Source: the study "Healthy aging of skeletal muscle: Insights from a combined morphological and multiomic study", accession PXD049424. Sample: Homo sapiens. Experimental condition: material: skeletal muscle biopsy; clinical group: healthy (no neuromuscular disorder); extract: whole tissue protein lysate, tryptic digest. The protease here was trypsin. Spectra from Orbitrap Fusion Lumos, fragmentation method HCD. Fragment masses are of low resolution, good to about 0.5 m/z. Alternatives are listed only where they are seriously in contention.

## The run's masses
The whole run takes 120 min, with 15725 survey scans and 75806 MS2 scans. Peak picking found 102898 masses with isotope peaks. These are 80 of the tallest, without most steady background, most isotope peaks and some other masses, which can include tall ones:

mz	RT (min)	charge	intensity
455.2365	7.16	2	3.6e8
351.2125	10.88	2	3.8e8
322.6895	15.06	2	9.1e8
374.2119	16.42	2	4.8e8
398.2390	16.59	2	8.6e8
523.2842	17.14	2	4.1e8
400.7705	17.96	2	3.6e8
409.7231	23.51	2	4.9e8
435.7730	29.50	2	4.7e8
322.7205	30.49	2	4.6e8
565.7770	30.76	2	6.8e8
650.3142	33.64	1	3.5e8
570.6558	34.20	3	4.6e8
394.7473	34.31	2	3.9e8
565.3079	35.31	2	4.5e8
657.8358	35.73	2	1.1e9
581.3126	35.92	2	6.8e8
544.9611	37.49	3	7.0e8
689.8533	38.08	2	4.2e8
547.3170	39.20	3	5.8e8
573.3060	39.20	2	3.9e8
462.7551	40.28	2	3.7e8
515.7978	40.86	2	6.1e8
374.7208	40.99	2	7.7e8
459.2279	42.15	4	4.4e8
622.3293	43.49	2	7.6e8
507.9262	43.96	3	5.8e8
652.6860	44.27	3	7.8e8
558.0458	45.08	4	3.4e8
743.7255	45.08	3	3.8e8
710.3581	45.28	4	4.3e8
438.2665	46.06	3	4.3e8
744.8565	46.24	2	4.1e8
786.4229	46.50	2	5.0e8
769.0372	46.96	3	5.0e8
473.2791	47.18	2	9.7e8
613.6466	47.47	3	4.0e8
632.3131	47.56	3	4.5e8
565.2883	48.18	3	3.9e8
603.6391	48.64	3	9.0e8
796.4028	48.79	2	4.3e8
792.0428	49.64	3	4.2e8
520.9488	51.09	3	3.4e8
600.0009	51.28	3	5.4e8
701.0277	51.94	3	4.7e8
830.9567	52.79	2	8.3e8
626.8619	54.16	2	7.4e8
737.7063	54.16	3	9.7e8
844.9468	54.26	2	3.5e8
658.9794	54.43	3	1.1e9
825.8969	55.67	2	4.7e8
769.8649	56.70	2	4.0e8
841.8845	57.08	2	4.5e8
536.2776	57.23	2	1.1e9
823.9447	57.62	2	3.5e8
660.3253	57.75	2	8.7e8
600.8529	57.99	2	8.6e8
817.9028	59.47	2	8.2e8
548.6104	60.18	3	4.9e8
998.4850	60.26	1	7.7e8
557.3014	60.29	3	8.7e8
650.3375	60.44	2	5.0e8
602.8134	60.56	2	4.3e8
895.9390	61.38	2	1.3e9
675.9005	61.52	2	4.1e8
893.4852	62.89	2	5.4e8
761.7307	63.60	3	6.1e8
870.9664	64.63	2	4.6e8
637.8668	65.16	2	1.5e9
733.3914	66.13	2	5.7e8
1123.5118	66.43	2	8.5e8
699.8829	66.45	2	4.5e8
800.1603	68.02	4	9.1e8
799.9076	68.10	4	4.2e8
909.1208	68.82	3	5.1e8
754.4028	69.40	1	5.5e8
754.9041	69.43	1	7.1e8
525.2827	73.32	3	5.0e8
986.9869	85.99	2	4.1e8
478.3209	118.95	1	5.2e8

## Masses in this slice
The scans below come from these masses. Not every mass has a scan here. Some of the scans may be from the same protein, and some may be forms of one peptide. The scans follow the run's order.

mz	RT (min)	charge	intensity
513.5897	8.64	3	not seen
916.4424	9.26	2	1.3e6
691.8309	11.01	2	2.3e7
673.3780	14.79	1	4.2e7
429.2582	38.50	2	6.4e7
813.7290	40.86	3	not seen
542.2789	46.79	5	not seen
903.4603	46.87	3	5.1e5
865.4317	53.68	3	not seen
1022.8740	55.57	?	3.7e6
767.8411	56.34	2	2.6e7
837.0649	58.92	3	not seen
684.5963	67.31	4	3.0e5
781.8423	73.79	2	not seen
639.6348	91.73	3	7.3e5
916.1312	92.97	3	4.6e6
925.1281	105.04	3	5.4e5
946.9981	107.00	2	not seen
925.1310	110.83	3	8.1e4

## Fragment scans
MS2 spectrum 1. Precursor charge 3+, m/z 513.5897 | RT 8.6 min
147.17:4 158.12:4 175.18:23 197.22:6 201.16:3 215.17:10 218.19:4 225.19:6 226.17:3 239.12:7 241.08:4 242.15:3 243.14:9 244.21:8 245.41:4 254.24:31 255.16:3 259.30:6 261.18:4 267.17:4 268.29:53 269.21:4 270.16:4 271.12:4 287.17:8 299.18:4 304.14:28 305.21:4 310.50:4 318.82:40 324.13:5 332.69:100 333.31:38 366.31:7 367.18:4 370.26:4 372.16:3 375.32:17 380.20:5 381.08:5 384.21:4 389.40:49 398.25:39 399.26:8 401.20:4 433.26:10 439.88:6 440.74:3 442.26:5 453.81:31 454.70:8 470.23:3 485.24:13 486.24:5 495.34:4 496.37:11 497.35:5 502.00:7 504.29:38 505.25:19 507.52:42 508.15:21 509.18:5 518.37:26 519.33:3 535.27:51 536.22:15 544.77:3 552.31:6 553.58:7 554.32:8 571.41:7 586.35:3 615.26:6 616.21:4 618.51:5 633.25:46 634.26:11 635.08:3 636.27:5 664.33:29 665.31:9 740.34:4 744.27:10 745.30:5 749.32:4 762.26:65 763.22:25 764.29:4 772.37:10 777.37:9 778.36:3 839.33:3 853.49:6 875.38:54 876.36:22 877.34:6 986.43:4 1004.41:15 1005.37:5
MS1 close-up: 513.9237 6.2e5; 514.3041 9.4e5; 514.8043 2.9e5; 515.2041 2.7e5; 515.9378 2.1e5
Candidates, best first: {"RIQHELEEAEER": "99%"}
Assigned peaks: y1-NH3+ 158.12 | y1+ 175.18 | b4++ 268.29 | y2+ 304.14 | b5++ 332.69 | a3+ 370.26 | b6++ 389.40 | b3+ 398.25 | b3+ M+1 399.26 | y3+ 433.26 | b7++ 453.81 | y4+ 504.29 | p-H2O+++ 507.52 | b8++ 518.37 | b4+ 535.27 | b4+ M+1 536.22 | y5-H2O+ 615.26 | y5+ 633.25 | y5+ M+1 634.26 | b5+ 664.33 | b5+ M+1 665.31 | y6-H2O+ 744.27 | y6+ 762.26 | y6+ M+1 763.22 | b6+ 777.37 | b6+ M+1 778.36 | y7+ 875.38 | y7+ M+1 876.36 | y8+ 1004.41 | y8+ M+1 1005.37

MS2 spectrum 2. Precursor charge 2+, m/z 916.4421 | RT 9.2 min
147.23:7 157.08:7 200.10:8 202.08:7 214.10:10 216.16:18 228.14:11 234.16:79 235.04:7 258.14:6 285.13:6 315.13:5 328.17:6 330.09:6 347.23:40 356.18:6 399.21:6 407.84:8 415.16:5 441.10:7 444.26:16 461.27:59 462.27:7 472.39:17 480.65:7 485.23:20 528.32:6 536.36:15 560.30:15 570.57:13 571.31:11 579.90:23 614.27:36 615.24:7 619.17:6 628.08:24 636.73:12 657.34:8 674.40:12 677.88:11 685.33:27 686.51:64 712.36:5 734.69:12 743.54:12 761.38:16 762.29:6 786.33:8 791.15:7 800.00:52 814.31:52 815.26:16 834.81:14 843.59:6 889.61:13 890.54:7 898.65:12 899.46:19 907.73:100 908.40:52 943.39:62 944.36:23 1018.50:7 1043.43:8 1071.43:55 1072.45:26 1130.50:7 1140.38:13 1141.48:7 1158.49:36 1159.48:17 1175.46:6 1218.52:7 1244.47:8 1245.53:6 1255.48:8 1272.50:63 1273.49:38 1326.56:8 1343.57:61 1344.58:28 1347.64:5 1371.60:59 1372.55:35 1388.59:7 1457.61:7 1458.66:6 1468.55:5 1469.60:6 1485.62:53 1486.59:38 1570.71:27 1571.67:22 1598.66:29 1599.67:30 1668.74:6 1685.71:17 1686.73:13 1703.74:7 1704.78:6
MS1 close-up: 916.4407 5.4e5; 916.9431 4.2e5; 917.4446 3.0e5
Candidates, best first: {"RQAEEAEEQSNVNLSK": "99%"}
Assigned peaks: y1+ 147.23 | y2-H2O+ 216.16 | y2+ 234.16 | b2+ 285.13 | a3+ 328.17 | y3-NH3+ 330.09 | y3+ 347.23 | b3+ 356.18 | y4-NH3+ 444.26 | y4+ 461.27 | y4+ M+1 462.27 | b8++ 472.39 | b4+ 485.23 | b9++ 536.36 | y5+ 560.30 | b10++ 579.90 | b5+ 614.27 | b5+ M+1 615.24 | b11++ 636.73 | y6+ 674.40 | b6+ 685.33 | b12++ 686.51 | b13++ 743.54 | y7+ 761.38 | y7+ M+1 762.29 | a7+ 786.33 | b14++ 800.00 | b7+ 814.31 | b7+ M+1 815.26 | y8+ 889.61 | y8+ M+1 890.54 | p-H2O++ 907.73 | p-NH3++ 908.40 | b8+ 943.39 | b8+ M+1 944.36 | y9+ 1018.50 | a9+ 1043.43 | b9+ 1071.43 | b9+ M+1 1072.45 | b10-H2O+ 1140.38 | b10+ 1158.49 | b10+ M+1 1159.48 | y11+ 1218.52 | b11-NH3+ 1255.48 | b11+ 1272.50 | b11+ M+1 1273.49 | y12+ 1347.64 | b12+ 1371.60 | b12+ M+1 1372.55 | a13+ 1457.61 | b13-NH3+ 1468.55 | b13-NH3+ M+1 1469.60 | b13+ 1485.62 | b13+ M+1 1486.59 | a14+ 1570.71 | b14+ 1598.66 | b14+ M+1 1599.67 | b15-NH3+ 1668.74 | b15+ 1685.71 | b15+ M+1 1686.73

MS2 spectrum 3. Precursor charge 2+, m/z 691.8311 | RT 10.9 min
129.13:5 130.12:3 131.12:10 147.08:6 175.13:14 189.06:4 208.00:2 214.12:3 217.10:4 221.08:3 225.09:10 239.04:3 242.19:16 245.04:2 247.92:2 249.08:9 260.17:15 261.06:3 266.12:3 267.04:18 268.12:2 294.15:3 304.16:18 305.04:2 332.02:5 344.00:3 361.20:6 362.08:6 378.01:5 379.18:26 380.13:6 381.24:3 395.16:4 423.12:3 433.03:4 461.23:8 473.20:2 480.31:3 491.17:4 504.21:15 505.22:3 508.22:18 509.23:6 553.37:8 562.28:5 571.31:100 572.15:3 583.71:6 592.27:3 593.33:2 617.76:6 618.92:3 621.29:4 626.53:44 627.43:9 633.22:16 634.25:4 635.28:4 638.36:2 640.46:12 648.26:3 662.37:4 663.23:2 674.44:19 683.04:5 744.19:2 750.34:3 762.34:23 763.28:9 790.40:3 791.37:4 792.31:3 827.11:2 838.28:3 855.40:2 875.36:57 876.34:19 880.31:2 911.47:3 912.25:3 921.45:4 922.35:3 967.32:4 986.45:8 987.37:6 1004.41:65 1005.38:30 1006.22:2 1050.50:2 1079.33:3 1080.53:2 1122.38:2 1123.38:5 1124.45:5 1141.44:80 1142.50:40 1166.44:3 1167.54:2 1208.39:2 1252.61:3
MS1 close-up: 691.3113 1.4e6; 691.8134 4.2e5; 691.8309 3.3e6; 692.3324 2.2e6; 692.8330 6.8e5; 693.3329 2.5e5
Candidates, best first: {"LQHELEEAEER": "50%", "IQHELEEAEER": "50%"}
Assigned peaks for the first candidate: y1+ 175.13 | a2+ 214.12 | b2-NH3+ 225.09 | b2+ 242.19 | y2+ 304.16 | b3-H2O+ 361.20 | b3-NH3+ 362.08 | b3+ 379.18 | b3+ M+1 380.13 | a4+ 480.31 | b4-NH3+ 491.17 | y4+ 504.21 | y4+ M+1 505.22 | b4+ 508.22 | b4+ M+1 509.23 | y9++ 571.31 | b5+ 621.29 | y10-H2O++ 626.53 | y5+ 633.22 | y5+ M+1 634.25 | y6-H2O+ 744.19 | b6+ 750.34 | y6+ 762.34 | y6+ M+1 763.28 | y7+ 875.36 | y7+ M+1 876.34 | y8-H2O+ 986.45 | y8+ 1004.41 | y8+ M+1 1005.38 | y9-H2O+ 1123.38 | y9+ 1141.44 | y9+ M+1 1142.50 | y10-NH3+ 1252.61

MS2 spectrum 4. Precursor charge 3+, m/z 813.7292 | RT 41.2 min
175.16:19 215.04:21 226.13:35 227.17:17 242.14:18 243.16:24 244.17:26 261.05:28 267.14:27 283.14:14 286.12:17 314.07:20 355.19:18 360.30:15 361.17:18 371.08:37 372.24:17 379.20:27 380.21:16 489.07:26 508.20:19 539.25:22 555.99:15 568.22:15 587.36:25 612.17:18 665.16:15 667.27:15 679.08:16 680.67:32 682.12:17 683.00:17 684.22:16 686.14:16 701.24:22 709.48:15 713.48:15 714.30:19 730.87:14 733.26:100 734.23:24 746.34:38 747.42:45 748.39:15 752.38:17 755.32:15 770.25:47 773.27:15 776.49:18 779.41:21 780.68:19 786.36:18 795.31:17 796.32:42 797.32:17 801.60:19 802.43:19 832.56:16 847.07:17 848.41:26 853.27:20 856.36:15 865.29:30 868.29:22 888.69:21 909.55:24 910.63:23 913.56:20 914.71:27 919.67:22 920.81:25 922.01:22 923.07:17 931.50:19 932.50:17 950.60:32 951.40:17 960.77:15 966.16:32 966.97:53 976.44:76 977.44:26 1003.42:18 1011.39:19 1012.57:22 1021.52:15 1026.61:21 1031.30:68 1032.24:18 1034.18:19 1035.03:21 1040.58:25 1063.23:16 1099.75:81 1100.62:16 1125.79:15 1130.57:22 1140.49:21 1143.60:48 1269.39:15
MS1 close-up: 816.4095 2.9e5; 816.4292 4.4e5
Candidates, best first: {"LQHELEEAEERADIAESQ[Deamidated]VNK": "80%"}
Assigned peaks: b2+ 242.14 | y2+ 261.05 | y3+ 360.30 | b3-H2O+ 361.17 | b3+ 379.20 | y4+ 489.07 | b4+ 508.20 | y12++ 680.67 | y19+++ or b6-NH3+ 733.26 | b14++ 832.56 | b8+ 950.60 | y17++ 966.16 | b17++ 976.44 | y18++ 1031.30 | b18++ 1040.58 | y19++ 1099.75

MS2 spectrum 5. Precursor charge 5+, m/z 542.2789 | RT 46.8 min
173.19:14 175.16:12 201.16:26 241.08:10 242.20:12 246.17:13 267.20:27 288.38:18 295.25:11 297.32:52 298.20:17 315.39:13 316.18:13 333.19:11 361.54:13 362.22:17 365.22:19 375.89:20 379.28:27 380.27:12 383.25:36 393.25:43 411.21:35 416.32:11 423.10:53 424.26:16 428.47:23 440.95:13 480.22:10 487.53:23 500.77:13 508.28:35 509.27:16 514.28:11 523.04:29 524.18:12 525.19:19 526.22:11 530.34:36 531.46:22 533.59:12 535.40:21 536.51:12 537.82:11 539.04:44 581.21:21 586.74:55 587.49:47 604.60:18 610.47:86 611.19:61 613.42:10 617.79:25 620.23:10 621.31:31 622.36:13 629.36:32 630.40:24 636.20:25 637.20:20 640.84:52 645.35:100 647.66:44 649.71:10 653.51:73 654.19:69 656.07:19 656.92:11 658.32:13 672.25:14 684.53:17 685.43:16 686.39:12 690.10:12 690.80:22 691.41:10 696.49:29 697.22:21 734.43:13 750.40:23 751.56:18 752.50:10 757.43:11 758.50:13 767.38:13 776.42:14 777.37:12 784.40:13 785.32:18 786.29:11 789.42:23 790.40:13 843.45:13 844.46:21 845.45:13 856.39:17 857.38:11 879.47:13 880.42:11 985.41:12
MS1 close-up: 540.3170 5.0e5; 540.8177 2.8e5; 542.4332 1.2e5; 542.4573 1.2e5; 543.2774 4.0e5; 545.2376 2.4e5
Candidates, best first: {"LQHELEEAEERADIAESQVNKLR": "50%", "IQHELEEAEERADIAESQVNKLR": "50%"}
Assigned peaks for the first candidate: y1+ 175.16 | b2+ 242.20 | b3-NH3+ 362.22 | b3+ or y6++ 379.28 | y3+ 416.32 | b4+ 508.28 | b4+ M+1 509.27 | y4+ 530.34 | p-H2O^5 539.04 | y15+++ 586.74 | y16+++ 610.47 | b5+ 621.31 | b5+ M+1 622.36 | y5+ 629.36 | y17+++ 653.51 | b6+ or y13++ 750.40 | y6+ 757.43 | y7+ 844.46 | y7+ M+1 845.45 | b7+ or y15++ 879.47

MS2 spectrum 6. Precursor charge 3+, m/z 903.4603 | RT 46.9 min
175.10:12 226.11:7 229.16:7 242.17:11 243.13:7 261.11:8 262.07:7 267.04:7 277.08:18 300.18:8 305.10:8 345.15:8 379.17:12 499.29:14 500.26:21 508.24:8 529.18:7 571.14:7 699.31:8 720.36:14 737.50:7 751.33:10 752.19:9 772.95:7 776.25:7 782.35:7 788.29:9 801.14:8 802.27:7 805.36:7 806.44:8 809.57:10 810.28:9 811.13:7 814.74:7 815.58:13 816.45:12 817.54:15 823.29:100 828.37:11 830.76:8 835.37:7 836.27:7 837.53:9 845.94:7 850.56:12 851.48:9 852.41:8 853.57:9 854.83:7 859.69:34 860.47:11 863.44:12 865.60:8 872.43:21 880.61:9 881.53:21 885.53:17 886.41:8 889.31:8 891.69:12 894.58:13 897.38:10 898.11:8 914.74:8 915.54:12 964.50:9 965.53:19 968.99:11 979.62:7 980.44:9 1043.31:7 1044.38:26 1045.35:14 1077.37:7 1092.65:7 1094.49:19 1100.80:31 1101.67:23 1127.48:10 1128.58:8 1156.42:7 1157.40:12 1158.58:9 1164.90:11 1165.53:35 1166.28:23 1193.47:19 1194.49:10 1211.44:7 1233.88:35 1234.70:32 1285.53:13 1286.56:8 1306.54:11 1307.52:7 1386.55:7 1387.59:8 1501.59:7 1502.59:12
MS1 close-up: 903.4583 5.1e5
Candidates, best first: {"LQHELEEAEERADIAESQVN[Deamidated]KLR": "40%", "LQHELEEAEERADIAESQ[Deamidated]VNKLR": "40%", "LQHELEEAEERADIAESQVNKLR as its M+1 isotope": "5%"}
Assigned peaks for the first candidate: y1+ 175.10 | b2+ 242.17 | b3+ 379.17 | b4+ 508.24 | y13++ 751.33 | y14-H2O++ 806.44 | y14++ 815.58 | y21+++ 823.29 | y7-NH3+ 828.37 | y16++ 915.54 | y17++ 980.44 | y18++ 1044.38 | y19++ 1100.80 | y20++ 1165.53 | y21++ 1233.88

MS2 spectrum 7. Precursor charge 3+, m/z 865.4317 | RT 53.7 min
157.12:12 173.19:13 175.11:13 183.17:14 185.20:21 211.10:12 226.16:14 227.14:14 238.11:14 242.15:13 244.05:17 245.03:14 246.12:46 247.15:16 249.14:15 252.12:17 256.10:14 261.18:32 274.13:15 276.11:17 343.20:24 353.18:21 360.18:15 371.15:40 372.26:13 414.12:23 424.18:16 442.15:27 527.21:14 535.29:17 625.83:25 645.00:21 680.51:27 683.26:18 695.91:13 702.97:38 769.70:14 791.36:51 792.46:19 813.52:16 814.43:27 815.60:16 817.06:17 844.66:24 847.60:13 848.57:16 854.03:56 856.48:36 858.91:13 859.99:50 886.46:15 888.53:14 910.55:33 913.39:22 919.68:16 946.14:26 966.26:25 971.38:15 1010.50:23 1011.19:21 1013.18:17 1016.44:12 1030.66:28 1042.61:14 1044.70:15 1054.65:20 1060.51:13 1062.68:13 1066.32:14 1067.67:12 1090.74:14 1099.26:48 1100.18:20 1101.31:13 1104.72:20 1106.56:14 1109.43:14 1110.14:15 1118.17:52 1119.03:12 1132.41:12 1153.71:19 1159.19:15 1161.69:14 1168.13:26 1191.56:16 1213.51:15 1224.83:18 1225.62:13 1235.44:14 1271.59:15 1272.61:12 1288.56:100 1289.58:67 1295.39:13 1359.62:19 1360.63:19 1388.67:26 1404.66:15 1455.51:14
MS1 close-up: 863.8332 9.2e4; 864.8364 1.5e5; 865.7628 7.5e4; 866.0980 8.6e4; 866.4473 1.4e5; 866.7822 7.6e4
Candidates, best first: {"RIQHELEEAEERADIAESQVNK": "99%"}
Assigned peaks: a2+ 242.15 | b2-H2O+ 252.12 | y2+ 261.18 | y3-NH3+ 343.20 | y3+ 360.18 | b4+ 535.29 | y12++ 680.51 | b18+++ 702.97 | b14++ 854.03 | y8+ 888.53 | b15++ 910.55 | b16++ 946.14 | y17++ 966.26 | b17++ 1010.50 | y18++ 1030.66 | y19++ 1099.26 | b9+ 1106.56 | b19++ 1118.17 | b21++ 1224.83 | y12+ 1359.62 | y12+ M+1 1360.63

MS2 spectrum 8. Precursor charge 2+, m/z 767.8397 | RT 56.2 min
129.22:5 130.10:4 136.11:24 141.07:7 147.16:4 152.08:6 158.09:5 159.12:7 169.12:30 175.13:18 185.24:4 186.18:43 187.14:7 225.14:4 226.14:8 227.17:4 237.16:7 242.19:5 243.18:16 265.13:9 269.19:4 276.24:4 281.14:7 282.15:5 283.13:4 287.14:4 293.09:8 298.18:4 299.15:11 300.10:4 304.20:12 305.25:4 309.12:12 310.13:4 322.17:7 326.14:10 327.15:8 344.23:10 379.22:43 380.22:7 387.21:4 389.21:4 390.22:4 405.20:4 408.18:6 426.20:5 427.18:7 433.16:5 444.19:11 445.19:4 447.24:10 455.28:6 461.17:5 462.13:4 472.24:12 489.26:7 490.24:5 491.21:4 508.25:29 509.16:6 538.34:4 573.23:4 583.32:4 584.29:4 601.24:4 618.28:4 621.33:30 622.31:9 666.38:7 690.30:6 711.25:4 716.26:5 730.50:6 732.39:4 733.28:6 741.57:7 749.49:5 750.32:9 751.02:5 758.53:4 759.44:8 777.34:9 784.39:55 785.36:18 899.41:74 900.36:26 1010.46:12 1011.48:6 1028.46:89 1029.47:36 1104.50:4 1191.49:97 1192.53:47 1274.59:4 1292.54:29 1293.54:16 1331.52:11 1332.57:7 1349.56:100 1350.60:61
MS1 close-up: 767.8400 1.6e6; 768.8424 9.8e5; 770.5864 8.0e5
Candidates, best first: {"GQGTYEDYLEGFR": "90%"}
Assigned peaks: immonium Y 136.11 | b2-NH3+ 169.12 | y1+ 175.13 | b2+ 186.18 | b3-H2O+ 225.14 | b3-NH3+ 226.14 | b3+ 243.18 | y2-H2O+ 304.20 | y2+ 322.17 | b4-H2O+ 326.14 | b4+ 344.23 | y3+ 379.22 | y3+ M+1 380.22 | b5-H2O+ 489.26 | y4+ 508.25 | y4+ M+1 509.16 | b6-H2O+ 618.28 | y5+ 621.33 | y5+ M+1 622.31 | b7-H2O+ 733.28 | y6+ 784.39 | y6+ M+1 785.36 | y7+ 899.41 | y7+ M+1 900.36 | y8-H2O+ or b9-NH3+ 1010.46 | y8+ 1028.46 | y8+ M+1 1029.47 | y9+ 1191.49 | y9+ M+1 1192.53 | y10-H2O+ 1274.59 | y10+ 1292.54 | y10+ M+1 1293.54 | y11-H2O+ 1331.52 | y11+ 1349.56 | y11+ M+1 1350.60

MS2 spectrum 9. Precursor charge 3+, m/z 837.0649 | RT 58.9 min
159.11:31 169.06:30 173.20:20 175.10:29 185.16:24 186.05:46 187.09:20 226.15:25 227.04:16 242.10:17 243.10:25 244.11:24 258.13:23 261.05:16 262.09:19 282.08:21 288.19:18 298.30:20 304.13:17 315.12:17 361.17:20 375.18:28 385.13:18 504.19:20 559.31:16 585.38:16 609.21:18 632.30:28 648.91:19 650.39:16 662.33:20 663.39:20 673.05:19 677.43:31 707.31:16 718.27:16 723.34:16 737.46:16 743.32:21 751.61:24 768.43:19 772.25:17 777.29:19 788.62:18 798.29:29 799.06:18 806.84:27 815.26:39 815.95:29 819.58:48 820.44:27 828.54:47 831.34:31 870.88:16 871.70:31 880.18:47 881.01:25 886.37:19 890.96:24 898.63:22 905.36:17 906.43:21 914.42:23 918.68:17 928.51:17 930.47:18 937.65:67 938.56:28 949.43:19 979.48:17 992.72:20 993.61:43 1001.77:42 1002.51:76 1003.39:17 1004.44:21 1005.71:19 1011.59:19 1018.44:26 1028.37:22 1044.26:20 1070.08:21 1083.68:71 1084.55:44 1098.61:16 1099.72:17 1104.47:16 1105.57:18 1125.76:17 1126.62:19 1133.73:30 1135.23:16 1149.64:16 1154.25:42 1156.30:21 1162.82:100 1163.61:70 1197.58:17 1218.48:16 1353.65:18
Relative to scan 8, the neutral mass is about 974.51 Da heavier. The peaks in common include scan 8's b2+ and b3+. Moved by the same mass: that scan's y1+ to 1149.64 (y10+ here), y3+ to 1353.65 (y12+ here).
Candidates, best first: {"GQGTYEDYLEGFRVFDKEGNGK": "90%"}
Assigned peaks: b2-NH3+ 169.06 | b2+ 186.05 | b3+ 243.10 | y4+ 375.18 | y5+ 504.19 | y6+ 632.30 | y11++ 648.91 | y12++ 677.43 | y14++ 798.29 | p-H2O+++ 831.34 | y15++ 880.18 | b8+ 914.42 | y16++ 937.65 | y9+ 993.61 | y17++ 1001.77 | y18++ 1083.68 | y10+ 1149.64 | y20++ 1162.82 | y12+ 1353.65

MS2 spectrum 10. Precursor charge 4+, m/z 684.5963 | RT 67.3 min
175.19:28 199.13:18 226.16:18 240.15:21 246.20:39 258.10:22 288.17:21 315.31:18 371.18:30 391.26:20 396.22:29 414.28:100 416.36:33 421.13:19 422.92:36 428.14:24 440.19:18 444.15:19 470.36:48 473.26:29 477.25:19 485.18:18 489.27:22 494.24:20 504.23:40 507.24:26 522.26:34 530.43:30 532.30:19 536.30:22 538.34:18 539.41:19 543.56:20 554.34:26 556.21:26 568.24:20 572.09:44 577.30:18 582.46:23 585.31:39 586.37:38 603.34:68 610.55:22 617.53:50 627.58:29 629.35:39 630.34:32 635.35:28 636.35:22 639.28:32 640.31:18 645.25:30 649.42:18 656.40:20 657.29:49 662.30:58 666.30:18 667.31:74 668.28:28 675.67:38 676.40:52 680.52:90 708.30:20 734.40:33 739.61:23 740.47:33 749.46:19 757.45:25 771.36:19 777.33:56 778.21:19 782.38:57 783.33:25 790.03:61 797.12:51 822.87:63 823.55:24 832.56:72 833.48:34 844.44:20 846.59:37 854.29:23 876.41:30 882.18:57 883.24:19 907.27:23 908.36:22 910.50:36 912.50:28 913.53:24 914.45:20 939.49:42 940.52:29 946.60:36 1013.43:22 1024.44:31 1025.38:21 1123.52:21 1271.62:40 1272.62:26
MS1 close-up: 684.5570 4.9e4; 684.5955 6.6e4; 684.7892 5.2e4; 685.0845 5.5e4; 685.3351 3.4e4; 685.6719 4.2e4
Candidates, best first: {"[Formyl]-LQHELEEAEERADIAESQVNKLR": "45%", "[Formyl]-IQHELEEAEERADIAESQVNKLR": "45%"}
Assigned peaks for the first candidate: y1+ 175.19 | y2+ 288.17 | y5++ 315.31 | y3+ 416.36 | y7++ 422.92 | y4+ 530.43 | b4+ 536.30 | b9++ 554.34 | y5+ 629.35 | b5+ 649.42 | y19+++ 734.40 | y6+ 757.45 | y20+++ 777.33 | b13++ 790.03 | y21+++ 822.87 | y7+ 844.44 | b14++ 846.59 | b15++ 882.18 | b7+ 907.27 | b16++ 946.60

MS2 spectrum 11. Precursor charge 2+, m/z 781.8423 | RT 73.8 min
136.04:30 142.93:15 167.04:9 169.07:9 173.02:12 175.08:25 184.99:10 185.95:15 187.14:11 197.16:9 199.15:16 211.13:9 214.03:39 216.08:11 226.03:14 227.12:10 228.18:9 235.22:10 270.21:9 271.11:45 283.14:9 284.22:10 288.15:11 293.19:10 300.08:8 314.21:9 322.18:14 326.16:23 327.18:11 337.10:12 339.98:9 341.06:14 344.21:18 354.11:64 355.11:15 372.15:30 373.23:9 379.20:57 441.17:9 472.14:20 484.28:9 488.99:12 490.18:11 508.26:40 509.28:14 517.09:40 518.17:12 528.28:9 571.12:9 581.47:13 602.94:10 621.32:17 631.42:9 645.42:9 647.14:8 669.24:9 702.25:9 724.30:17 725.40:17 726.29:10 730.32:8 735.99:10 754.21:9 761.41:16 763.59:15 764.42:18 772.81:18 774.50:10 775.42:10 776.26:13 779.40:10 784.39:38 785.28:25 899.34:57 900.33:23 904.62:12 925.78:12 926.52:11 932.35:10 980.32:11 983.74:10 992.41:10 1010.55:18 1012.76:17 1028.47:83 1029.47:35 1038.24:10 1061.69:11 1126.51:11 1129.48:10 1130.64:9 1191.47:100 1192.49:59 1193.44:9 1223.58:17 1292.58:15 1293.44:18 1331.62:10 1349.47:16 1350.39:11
Against scan 8, this peptide measures about 28.01 Da heavier. Recurring here: scan 8's y4+, y5+, y6+, y7+, y8+, y9+, y10+ and y11+. Moved by the same mass: that scan's b2+ to 214.03, b3+ to 271.11, b4+ to 372.15.
Candidates, best first: {"[Formyl]-GQGTYEDYLEGFR": "85%"}
Assigned peaks: immonium Y 136.04 | y1+ 175.08 | b2+ 214.03 | b3+ 271.11 | y2+ 322.18 | a4+ 344.21 | b4-H2O+ 354.11 | b4+ 372.15 | b4+ M+1 373.23 | y3+ 379.20 | y4+ 508.26 | y4+ M+1 509.28 | y5+ 621.32 | p-H2O++ 772.81 | y6+ 784.39 | y7+ 899.34 | y7+ M+1 900.33 | y8+ 1028.47 | y8+ M+1 1029.47 | y9+ 1191.47 | y9+ M+1 1192.49 | y10+ 1292.58 | y11-H2O+ 1331.62 | y11+ 1349.47 | y11+ M+1 1350.39

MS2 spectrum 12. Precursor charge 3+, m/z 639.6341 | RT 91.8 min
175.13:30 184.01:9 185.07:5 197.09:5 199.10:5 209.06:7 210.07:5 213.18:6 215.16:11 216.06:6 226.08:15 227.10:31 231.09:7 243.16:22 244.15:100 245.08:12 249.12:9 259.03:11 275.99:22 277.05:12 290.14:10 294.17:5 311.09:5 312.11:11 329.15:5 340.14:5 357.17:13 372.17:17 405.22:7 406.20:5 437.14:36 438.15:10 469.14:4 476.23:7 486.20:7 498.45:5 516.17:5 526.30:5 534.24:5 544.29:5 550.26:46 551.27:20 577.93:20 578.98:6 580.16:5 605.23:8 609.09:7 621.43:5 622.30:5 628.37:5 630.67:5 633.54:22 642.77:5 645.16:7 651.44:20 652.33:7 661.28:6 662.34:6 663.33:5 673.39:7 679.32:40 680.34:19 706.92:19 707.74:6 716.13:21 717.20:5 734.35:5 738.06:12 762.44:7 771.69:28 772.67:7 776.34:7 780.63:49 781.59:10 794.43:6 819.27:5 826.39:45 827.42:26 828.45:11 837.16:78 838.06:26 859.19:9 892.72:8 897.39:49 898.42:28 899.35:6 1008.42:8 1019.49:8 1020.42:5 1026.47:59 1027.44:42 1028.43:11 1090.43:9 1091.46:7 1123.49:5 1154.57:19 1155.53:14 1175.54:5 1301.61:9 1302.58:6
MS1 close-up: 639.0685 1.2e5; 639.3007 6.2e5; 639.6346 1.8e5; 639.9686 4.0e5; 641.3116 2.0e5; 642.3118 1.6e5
Candidates, best first: {"DQLEEFKEAFELFDR as its M+1 isotope": "70%"}
Assigned peaks: y1+ 175.13 | b2-H2O+ 226.08 | b2+ 244.15 | y2+ 290.14 | a3+ 329.15 | b3+ 357.17 | y3+ 437.14 | y3+ M+1 438.15 | b4-NH3+ 469.14 | b4+ 486.20 | y4+ 550.26 | y4+ M+1 551.27 | y9++ 577.93 | p-H2O+++ 633.54 | y10++ 651.44 | y5-H2O+ 661.28 | y5-NH3+ 662.34 | y5+ 679.32 | y5+ M+1 680.34 | y11-H2O++ 706.92 | y11++ 716.13 | a6+ 734.35 | b6+ 762.44 | y12++ 780.63 | y6+ 826.39 | y6+ M+1 827.42 | y13++ 837.16 | y7+ 897.39 | y7+ M+1 898.42 | y8-H2O+ 1008.42 | b8+ 1019.49 | b8+ M+1 1020.42 | y8+ 1026.47 | y8+ M+1 1027.44 | b9+ 1090.43 | b9+ M+1 1091.46 | y9+ 1154.57 | y9+ M+1 1155.53 | y10+ 1301.61 | y10+ M+1 1302.58

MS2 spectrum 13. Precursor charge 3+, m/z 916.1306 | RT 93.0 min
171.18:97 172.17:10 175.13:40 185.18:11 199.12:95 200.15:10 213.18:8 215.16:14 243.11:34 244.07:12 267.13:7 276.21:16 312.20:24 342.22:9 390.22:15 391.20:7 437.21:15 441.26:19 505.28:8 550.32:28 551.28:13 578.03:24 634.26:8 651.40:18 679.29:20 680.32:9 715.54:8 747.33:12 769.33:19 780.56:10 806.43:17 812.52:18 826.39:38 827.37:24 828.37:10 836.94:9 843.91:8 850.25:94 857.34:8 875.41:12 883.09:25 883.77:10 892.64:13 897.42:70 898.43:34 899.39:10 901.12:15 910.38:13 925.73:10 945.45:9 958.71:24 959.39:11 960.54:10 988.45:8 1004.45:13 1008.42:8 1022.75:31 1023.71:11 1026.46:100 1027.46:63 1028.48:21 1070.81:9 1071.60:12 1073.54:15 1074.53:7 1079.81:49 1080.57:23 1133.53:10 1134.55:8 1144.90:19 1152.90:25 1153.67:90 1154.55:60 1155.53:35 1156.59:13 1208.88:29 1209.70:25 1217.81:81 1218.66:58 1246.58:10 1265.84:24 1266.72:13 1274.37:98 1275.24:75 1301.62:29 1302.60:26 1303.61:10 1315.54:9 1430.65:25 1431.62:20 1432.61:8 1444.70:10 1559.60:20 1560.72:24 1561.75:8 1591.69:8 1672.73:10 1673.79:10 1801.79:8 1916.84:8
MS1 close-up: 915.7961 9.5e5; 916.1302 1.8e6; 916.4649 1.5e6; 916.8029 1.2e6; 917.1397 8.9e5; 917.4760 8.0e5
Candidates, best first: {"VVIEFNKDQLEEFKEAFELFDR as its M+1 isotope": "90%"}
Assigned peaks: a2+ 171.18 | y1+ 175.13 | b2+ 199.12 | b3+ 312.20 | y3+ 437.21 | b4+ 441.26 | y4+ 550.32 | y4+ M+1 551.28 | y9++ 578.03 | y10++ 651.40 | y5+ 679.29 | y5+ M+1 680.32 | y18+++ 769.33 | y12++ 780.56 | b7-H2O+ or y19+++ 812.52 | y6+ 826.39 | y6+ M+1 827.37 | y13++ 836.94 | y21+++ 883.09 | y7+ 897.42 | y7+ M+1 898.43 | y14++ 901.12 | b8+ 945.45 | y15++ 958.71 | y8-H2O+ 1008.42 | y16++ 1022.75 | y8+ 1026.46 | y8+ M+1 1027.46 | b9+ 1073.54 | b9+ M+1 1074.53 | y17++ 1079.81 | y18++ 1152.90 | y9+ 1154.55 | y9+ M+1 1155.53 | y19++ 1217.81 | y20++ 1274.37 | y10+ 1301.62 | y10+ M+1 1302.60 | y11+ 1430.65 | y11+ M+1 1431.62 | b12+ 1444.70 | y12+ 1559.60 | y12+ M+1 1560.72 | b13+ 1591.69 | y13+ 1672.73 | y13+ M+1 1673.79

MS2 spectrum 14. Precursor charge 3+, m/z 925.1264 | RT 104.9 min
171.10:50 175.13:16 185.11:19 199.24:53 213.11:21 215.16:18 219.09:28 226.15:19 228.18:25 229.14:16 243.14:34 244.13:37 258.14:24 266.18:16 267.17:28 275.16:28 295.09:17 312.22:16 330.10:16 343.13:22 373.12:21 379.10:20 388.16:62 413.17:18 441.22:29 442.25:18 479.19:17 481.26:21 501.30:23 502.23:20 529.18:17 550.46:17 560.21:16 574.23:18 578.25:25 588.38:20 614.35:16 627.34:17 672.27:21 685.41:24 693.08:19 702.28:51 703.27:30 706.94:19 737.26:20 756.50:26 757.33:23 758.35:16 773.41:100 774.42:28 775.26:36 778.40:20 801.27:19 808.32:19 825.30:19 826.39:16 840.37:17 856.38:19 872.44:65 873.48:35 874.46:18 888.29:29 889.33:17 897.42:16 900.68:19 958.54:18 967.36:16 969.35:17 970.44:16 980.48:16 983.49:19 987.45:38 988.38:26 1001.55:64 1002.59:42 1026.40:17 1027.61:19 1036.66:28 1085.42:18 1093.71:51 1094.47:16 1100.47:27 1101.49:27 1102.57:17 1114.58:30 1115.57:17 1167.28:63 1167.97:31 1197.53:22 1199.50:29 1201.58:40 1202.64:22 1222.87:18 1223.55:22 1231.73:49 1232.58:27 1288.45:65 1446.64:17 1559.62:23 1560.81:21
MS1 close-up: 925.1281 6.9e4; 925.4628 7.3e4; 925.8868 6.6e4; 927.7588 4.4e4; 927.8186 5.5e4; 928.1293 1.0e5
Candidates, best first: {"VVIEFNK[Formyl]DQLEEFKEAFELFDR": "85%"}
Assigned peaks: a2+ 171.10 | y1+ 175.13 | b2+ 199.24 | y3++ 219.09 | b3+ 312.22 | b4+ 441.22 | b5+ 588.38 | b11++ 672.27 | b6-NH3+ or y16-H2O+++ 685.41 | b6+ 702.28 | b6+ M+1 703.27 | y6-H2O+ 808.32 | b7-H2O+ 840.37 | y7+ 897.42 | y15++ 958.54 | y8+ 1026.40 | y16++ 1036.66 | y17++ 1093.71 | y18++ 1167.28 | b10-NH3+ 1197.53 | y19++ 1231.73 | y20++ 1288.45 | y12+ 1559.62 | y12+ M+1 1560.81

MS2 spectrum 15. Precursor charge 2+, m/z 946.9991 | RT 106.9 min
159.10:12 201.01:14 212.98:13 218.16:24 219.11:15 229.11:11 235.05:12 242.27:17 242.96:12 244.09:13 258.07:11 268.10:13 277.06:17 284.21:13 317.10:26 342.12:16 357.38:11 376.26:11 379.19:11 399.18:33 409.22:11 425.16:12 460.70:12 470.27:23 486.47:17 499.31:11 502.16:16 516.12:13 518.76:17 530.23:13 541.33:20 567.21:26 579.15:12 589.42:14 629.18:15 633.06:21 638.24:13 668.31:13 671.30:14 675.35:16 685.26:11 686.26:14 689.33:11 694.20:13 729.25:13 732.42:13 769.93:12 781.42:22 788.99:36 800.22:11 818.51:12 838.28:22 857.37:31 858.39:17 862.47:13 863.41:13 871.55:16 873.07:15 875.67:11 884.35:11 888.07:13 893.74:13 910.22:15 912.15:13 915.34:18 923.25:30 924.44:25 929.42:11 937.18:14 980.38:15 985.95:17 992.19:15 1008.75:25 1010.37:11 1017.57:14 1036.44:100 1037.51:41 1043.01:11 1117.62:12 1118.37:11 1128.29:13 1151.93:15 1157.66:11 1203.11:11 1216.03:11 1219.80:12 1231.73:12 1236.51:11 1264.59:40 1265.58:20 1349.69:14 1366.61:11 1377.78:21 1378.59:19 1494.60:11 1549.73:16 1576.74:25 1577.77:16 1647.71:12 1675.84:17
Candidates, best first: {"[Formyl]-RVDFETFLPMLQAVAK": "70%"}
Assigned peaks: y2+ 218.16 | b2+ 284.21 | y3+ 317.10 | b3+ 399.18 | y5-NH3+ 499.31 | b5+ 675.35 | b13++ 788.99 | y8+ 857.37 | y8+ M+1 858.39 | b7+ 923.25 | b8+ 1036.44 | b8+ M+1 1037.51 | y10+ 1117.62 | b10+ 1264.59 | b10+ M+1 1265.58 | a11+ 1349.69 | b11+ 1377.78 | b11+ M+1 1378.59 | b13+ 1576.74 | b13+ M+1 1577.77 | b14+ 1675.84

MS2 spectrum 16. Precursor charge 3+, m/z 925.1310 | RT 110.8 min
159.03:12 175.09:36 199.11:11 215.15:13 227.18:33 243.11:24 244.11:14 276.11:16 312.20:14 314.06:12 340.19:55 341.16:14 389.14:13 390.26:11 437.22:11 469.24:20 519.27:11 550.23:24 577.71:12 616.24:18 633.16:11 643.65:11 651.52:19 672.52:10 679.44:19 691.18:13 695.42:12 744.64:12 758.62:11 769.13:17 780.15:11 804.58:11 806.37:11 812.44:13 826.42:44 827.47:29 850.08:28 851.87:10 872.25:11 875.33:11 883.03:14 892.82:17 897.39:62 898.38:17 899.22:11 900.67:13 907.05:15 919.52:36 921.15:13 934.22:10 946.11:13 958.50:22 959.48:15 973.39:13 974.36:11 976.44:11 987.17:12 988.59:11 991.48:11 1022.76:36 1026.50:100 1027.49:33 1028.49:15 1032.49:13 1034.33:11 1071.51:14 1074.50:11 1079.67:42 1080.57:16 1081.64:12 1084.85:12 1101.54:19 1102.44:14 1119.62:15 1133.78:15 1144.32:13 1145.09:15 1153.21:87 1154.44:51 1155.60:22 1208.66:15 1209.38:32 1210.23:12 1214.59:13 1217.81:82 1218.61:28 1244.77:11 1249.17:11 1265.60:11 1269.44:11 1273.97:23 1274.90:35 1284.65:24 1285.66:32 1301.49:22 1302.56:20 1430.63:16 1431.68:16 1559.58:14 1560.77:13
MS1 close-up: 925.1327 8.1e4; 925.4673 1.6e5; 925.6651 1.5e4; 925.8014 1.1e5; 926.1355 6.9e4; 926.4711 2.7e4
The same precursor as scan 14, but 6 min later. A modification may sit on another residue here, which would move the fragments between the two sites. Recurring here: scan 14's b11++, y1+, y7+, y8+ and y15++.
Candidates, best first: {"[Formyl]-VVIEFNKDQLEEFKEAFELFDR": "80%"}
Assigned peaks: y1+ 175.09 | a2+ 199.11 | b2+ 227.18 | a3+ 312.20 | b3+ 340.19 | y3+ 437.22 | b4+ 469.24 | y4+ 550.23 | b5+ 616.24 | y10++ 651.52 | b11++ 672.52 | y5+ 679.44 | y6+ 826.42 | y6+ M+1 827.47 | y7+ 897.39 | y7+ M+1 898.38 | y15++ 958.50 | b8+ 973.39 | y16++ 1022.76 | y8+ 1026.50 | y8+ M+1 1027.49 | y17++ 1079.67 | b9+ 1101.54 | b9+ M+1 1102.44 | y18++ 1153.21 | b10+ 1214.59 | y19++ 1217.81 | y10+ 1301.49 | y10+ M+1 1302.56 | y11+ 1430.63 | y11+ M+1 1431.68

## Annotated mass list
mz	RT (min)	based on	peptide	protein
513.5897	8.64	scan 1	RIQHELEEAEER	MYH1
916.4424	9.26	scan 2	RQAEEAEEQSNVNLSK	MYH1
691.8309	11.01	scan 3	LQHELEEAEER (I or L uncertain)	MYH1 (or a close relative)
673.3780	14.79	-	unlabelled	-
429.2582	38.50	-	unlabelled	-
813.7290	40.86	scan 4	LQHELEEAEERADIAESQ[Deamidated]VNK (uncertain)	MYH1 (or a close relative), if the peptide is right
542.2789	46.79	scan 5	LQHELEEAEERADIAESQVNKLR (I or L uncertain)	MYH1 (or a close relative)
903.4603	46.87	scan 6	LQHELEEAEERADIAESQVN[Deamidated]KLR (modification uncertain)	MYH1 (or a close relative)
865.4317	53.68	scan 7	RIQHELEEAEERADIAESQVNK	MYH1
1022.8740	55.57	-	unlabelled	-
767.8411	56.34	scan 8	GQGTYEDYLEGFR	MYL6B
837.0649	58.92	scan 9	GQGTYEDYLEGFRVFDKEGNGK	MYL6B
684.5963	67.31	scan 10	[Formyl]-LQHELEEAEERADIAESQVNKLR (I or L uncertain)	MYH1 (or a close relative)
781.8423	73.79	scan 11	[Formyl]-GQGTYEDYLEGFR	MYL6B
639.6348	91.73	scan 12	DQLEEFKEAFELFDR as its M+1 isotope (uncertain)	MYL6B, if the peptide is right
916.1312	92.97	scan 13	VVIEFNKDQLEEFKEAFELFDR as its M+1 isotope	MYL6B
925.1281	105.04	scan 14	VVIEFNK[Formyl]DQLEEFKEAFELFDR	MYL6B
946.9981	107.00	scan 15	[Formyl]-RVDFETFLPMLQAVAK (uncertain)	MYL6B, if the peptide is right
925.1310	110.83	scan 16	[Formyl]-VVIEFNKDQLEEFKEAFELFDR (uncertain)	MYL6B, if the peptide is right

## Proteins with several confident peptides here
- Scans 1, 2, 3, 5, 6, 7 and 10: 5 peptides of Myosin-1 (MYH1, P12882). These scans cover residues 1884-1899 and 1902-1925 of its 1939 residues. 2 of the peptides could also come from a close relative. Scan 4 may belong here too.
- Scans 8, 9, 11, 13 and 14: 3 peptides of Myosin light chain 6B (MYL6B, P14649). These scans cover residues 57-78 and 139-160 of its 208 residues. Scans 12, 15 and 16 may belong here too.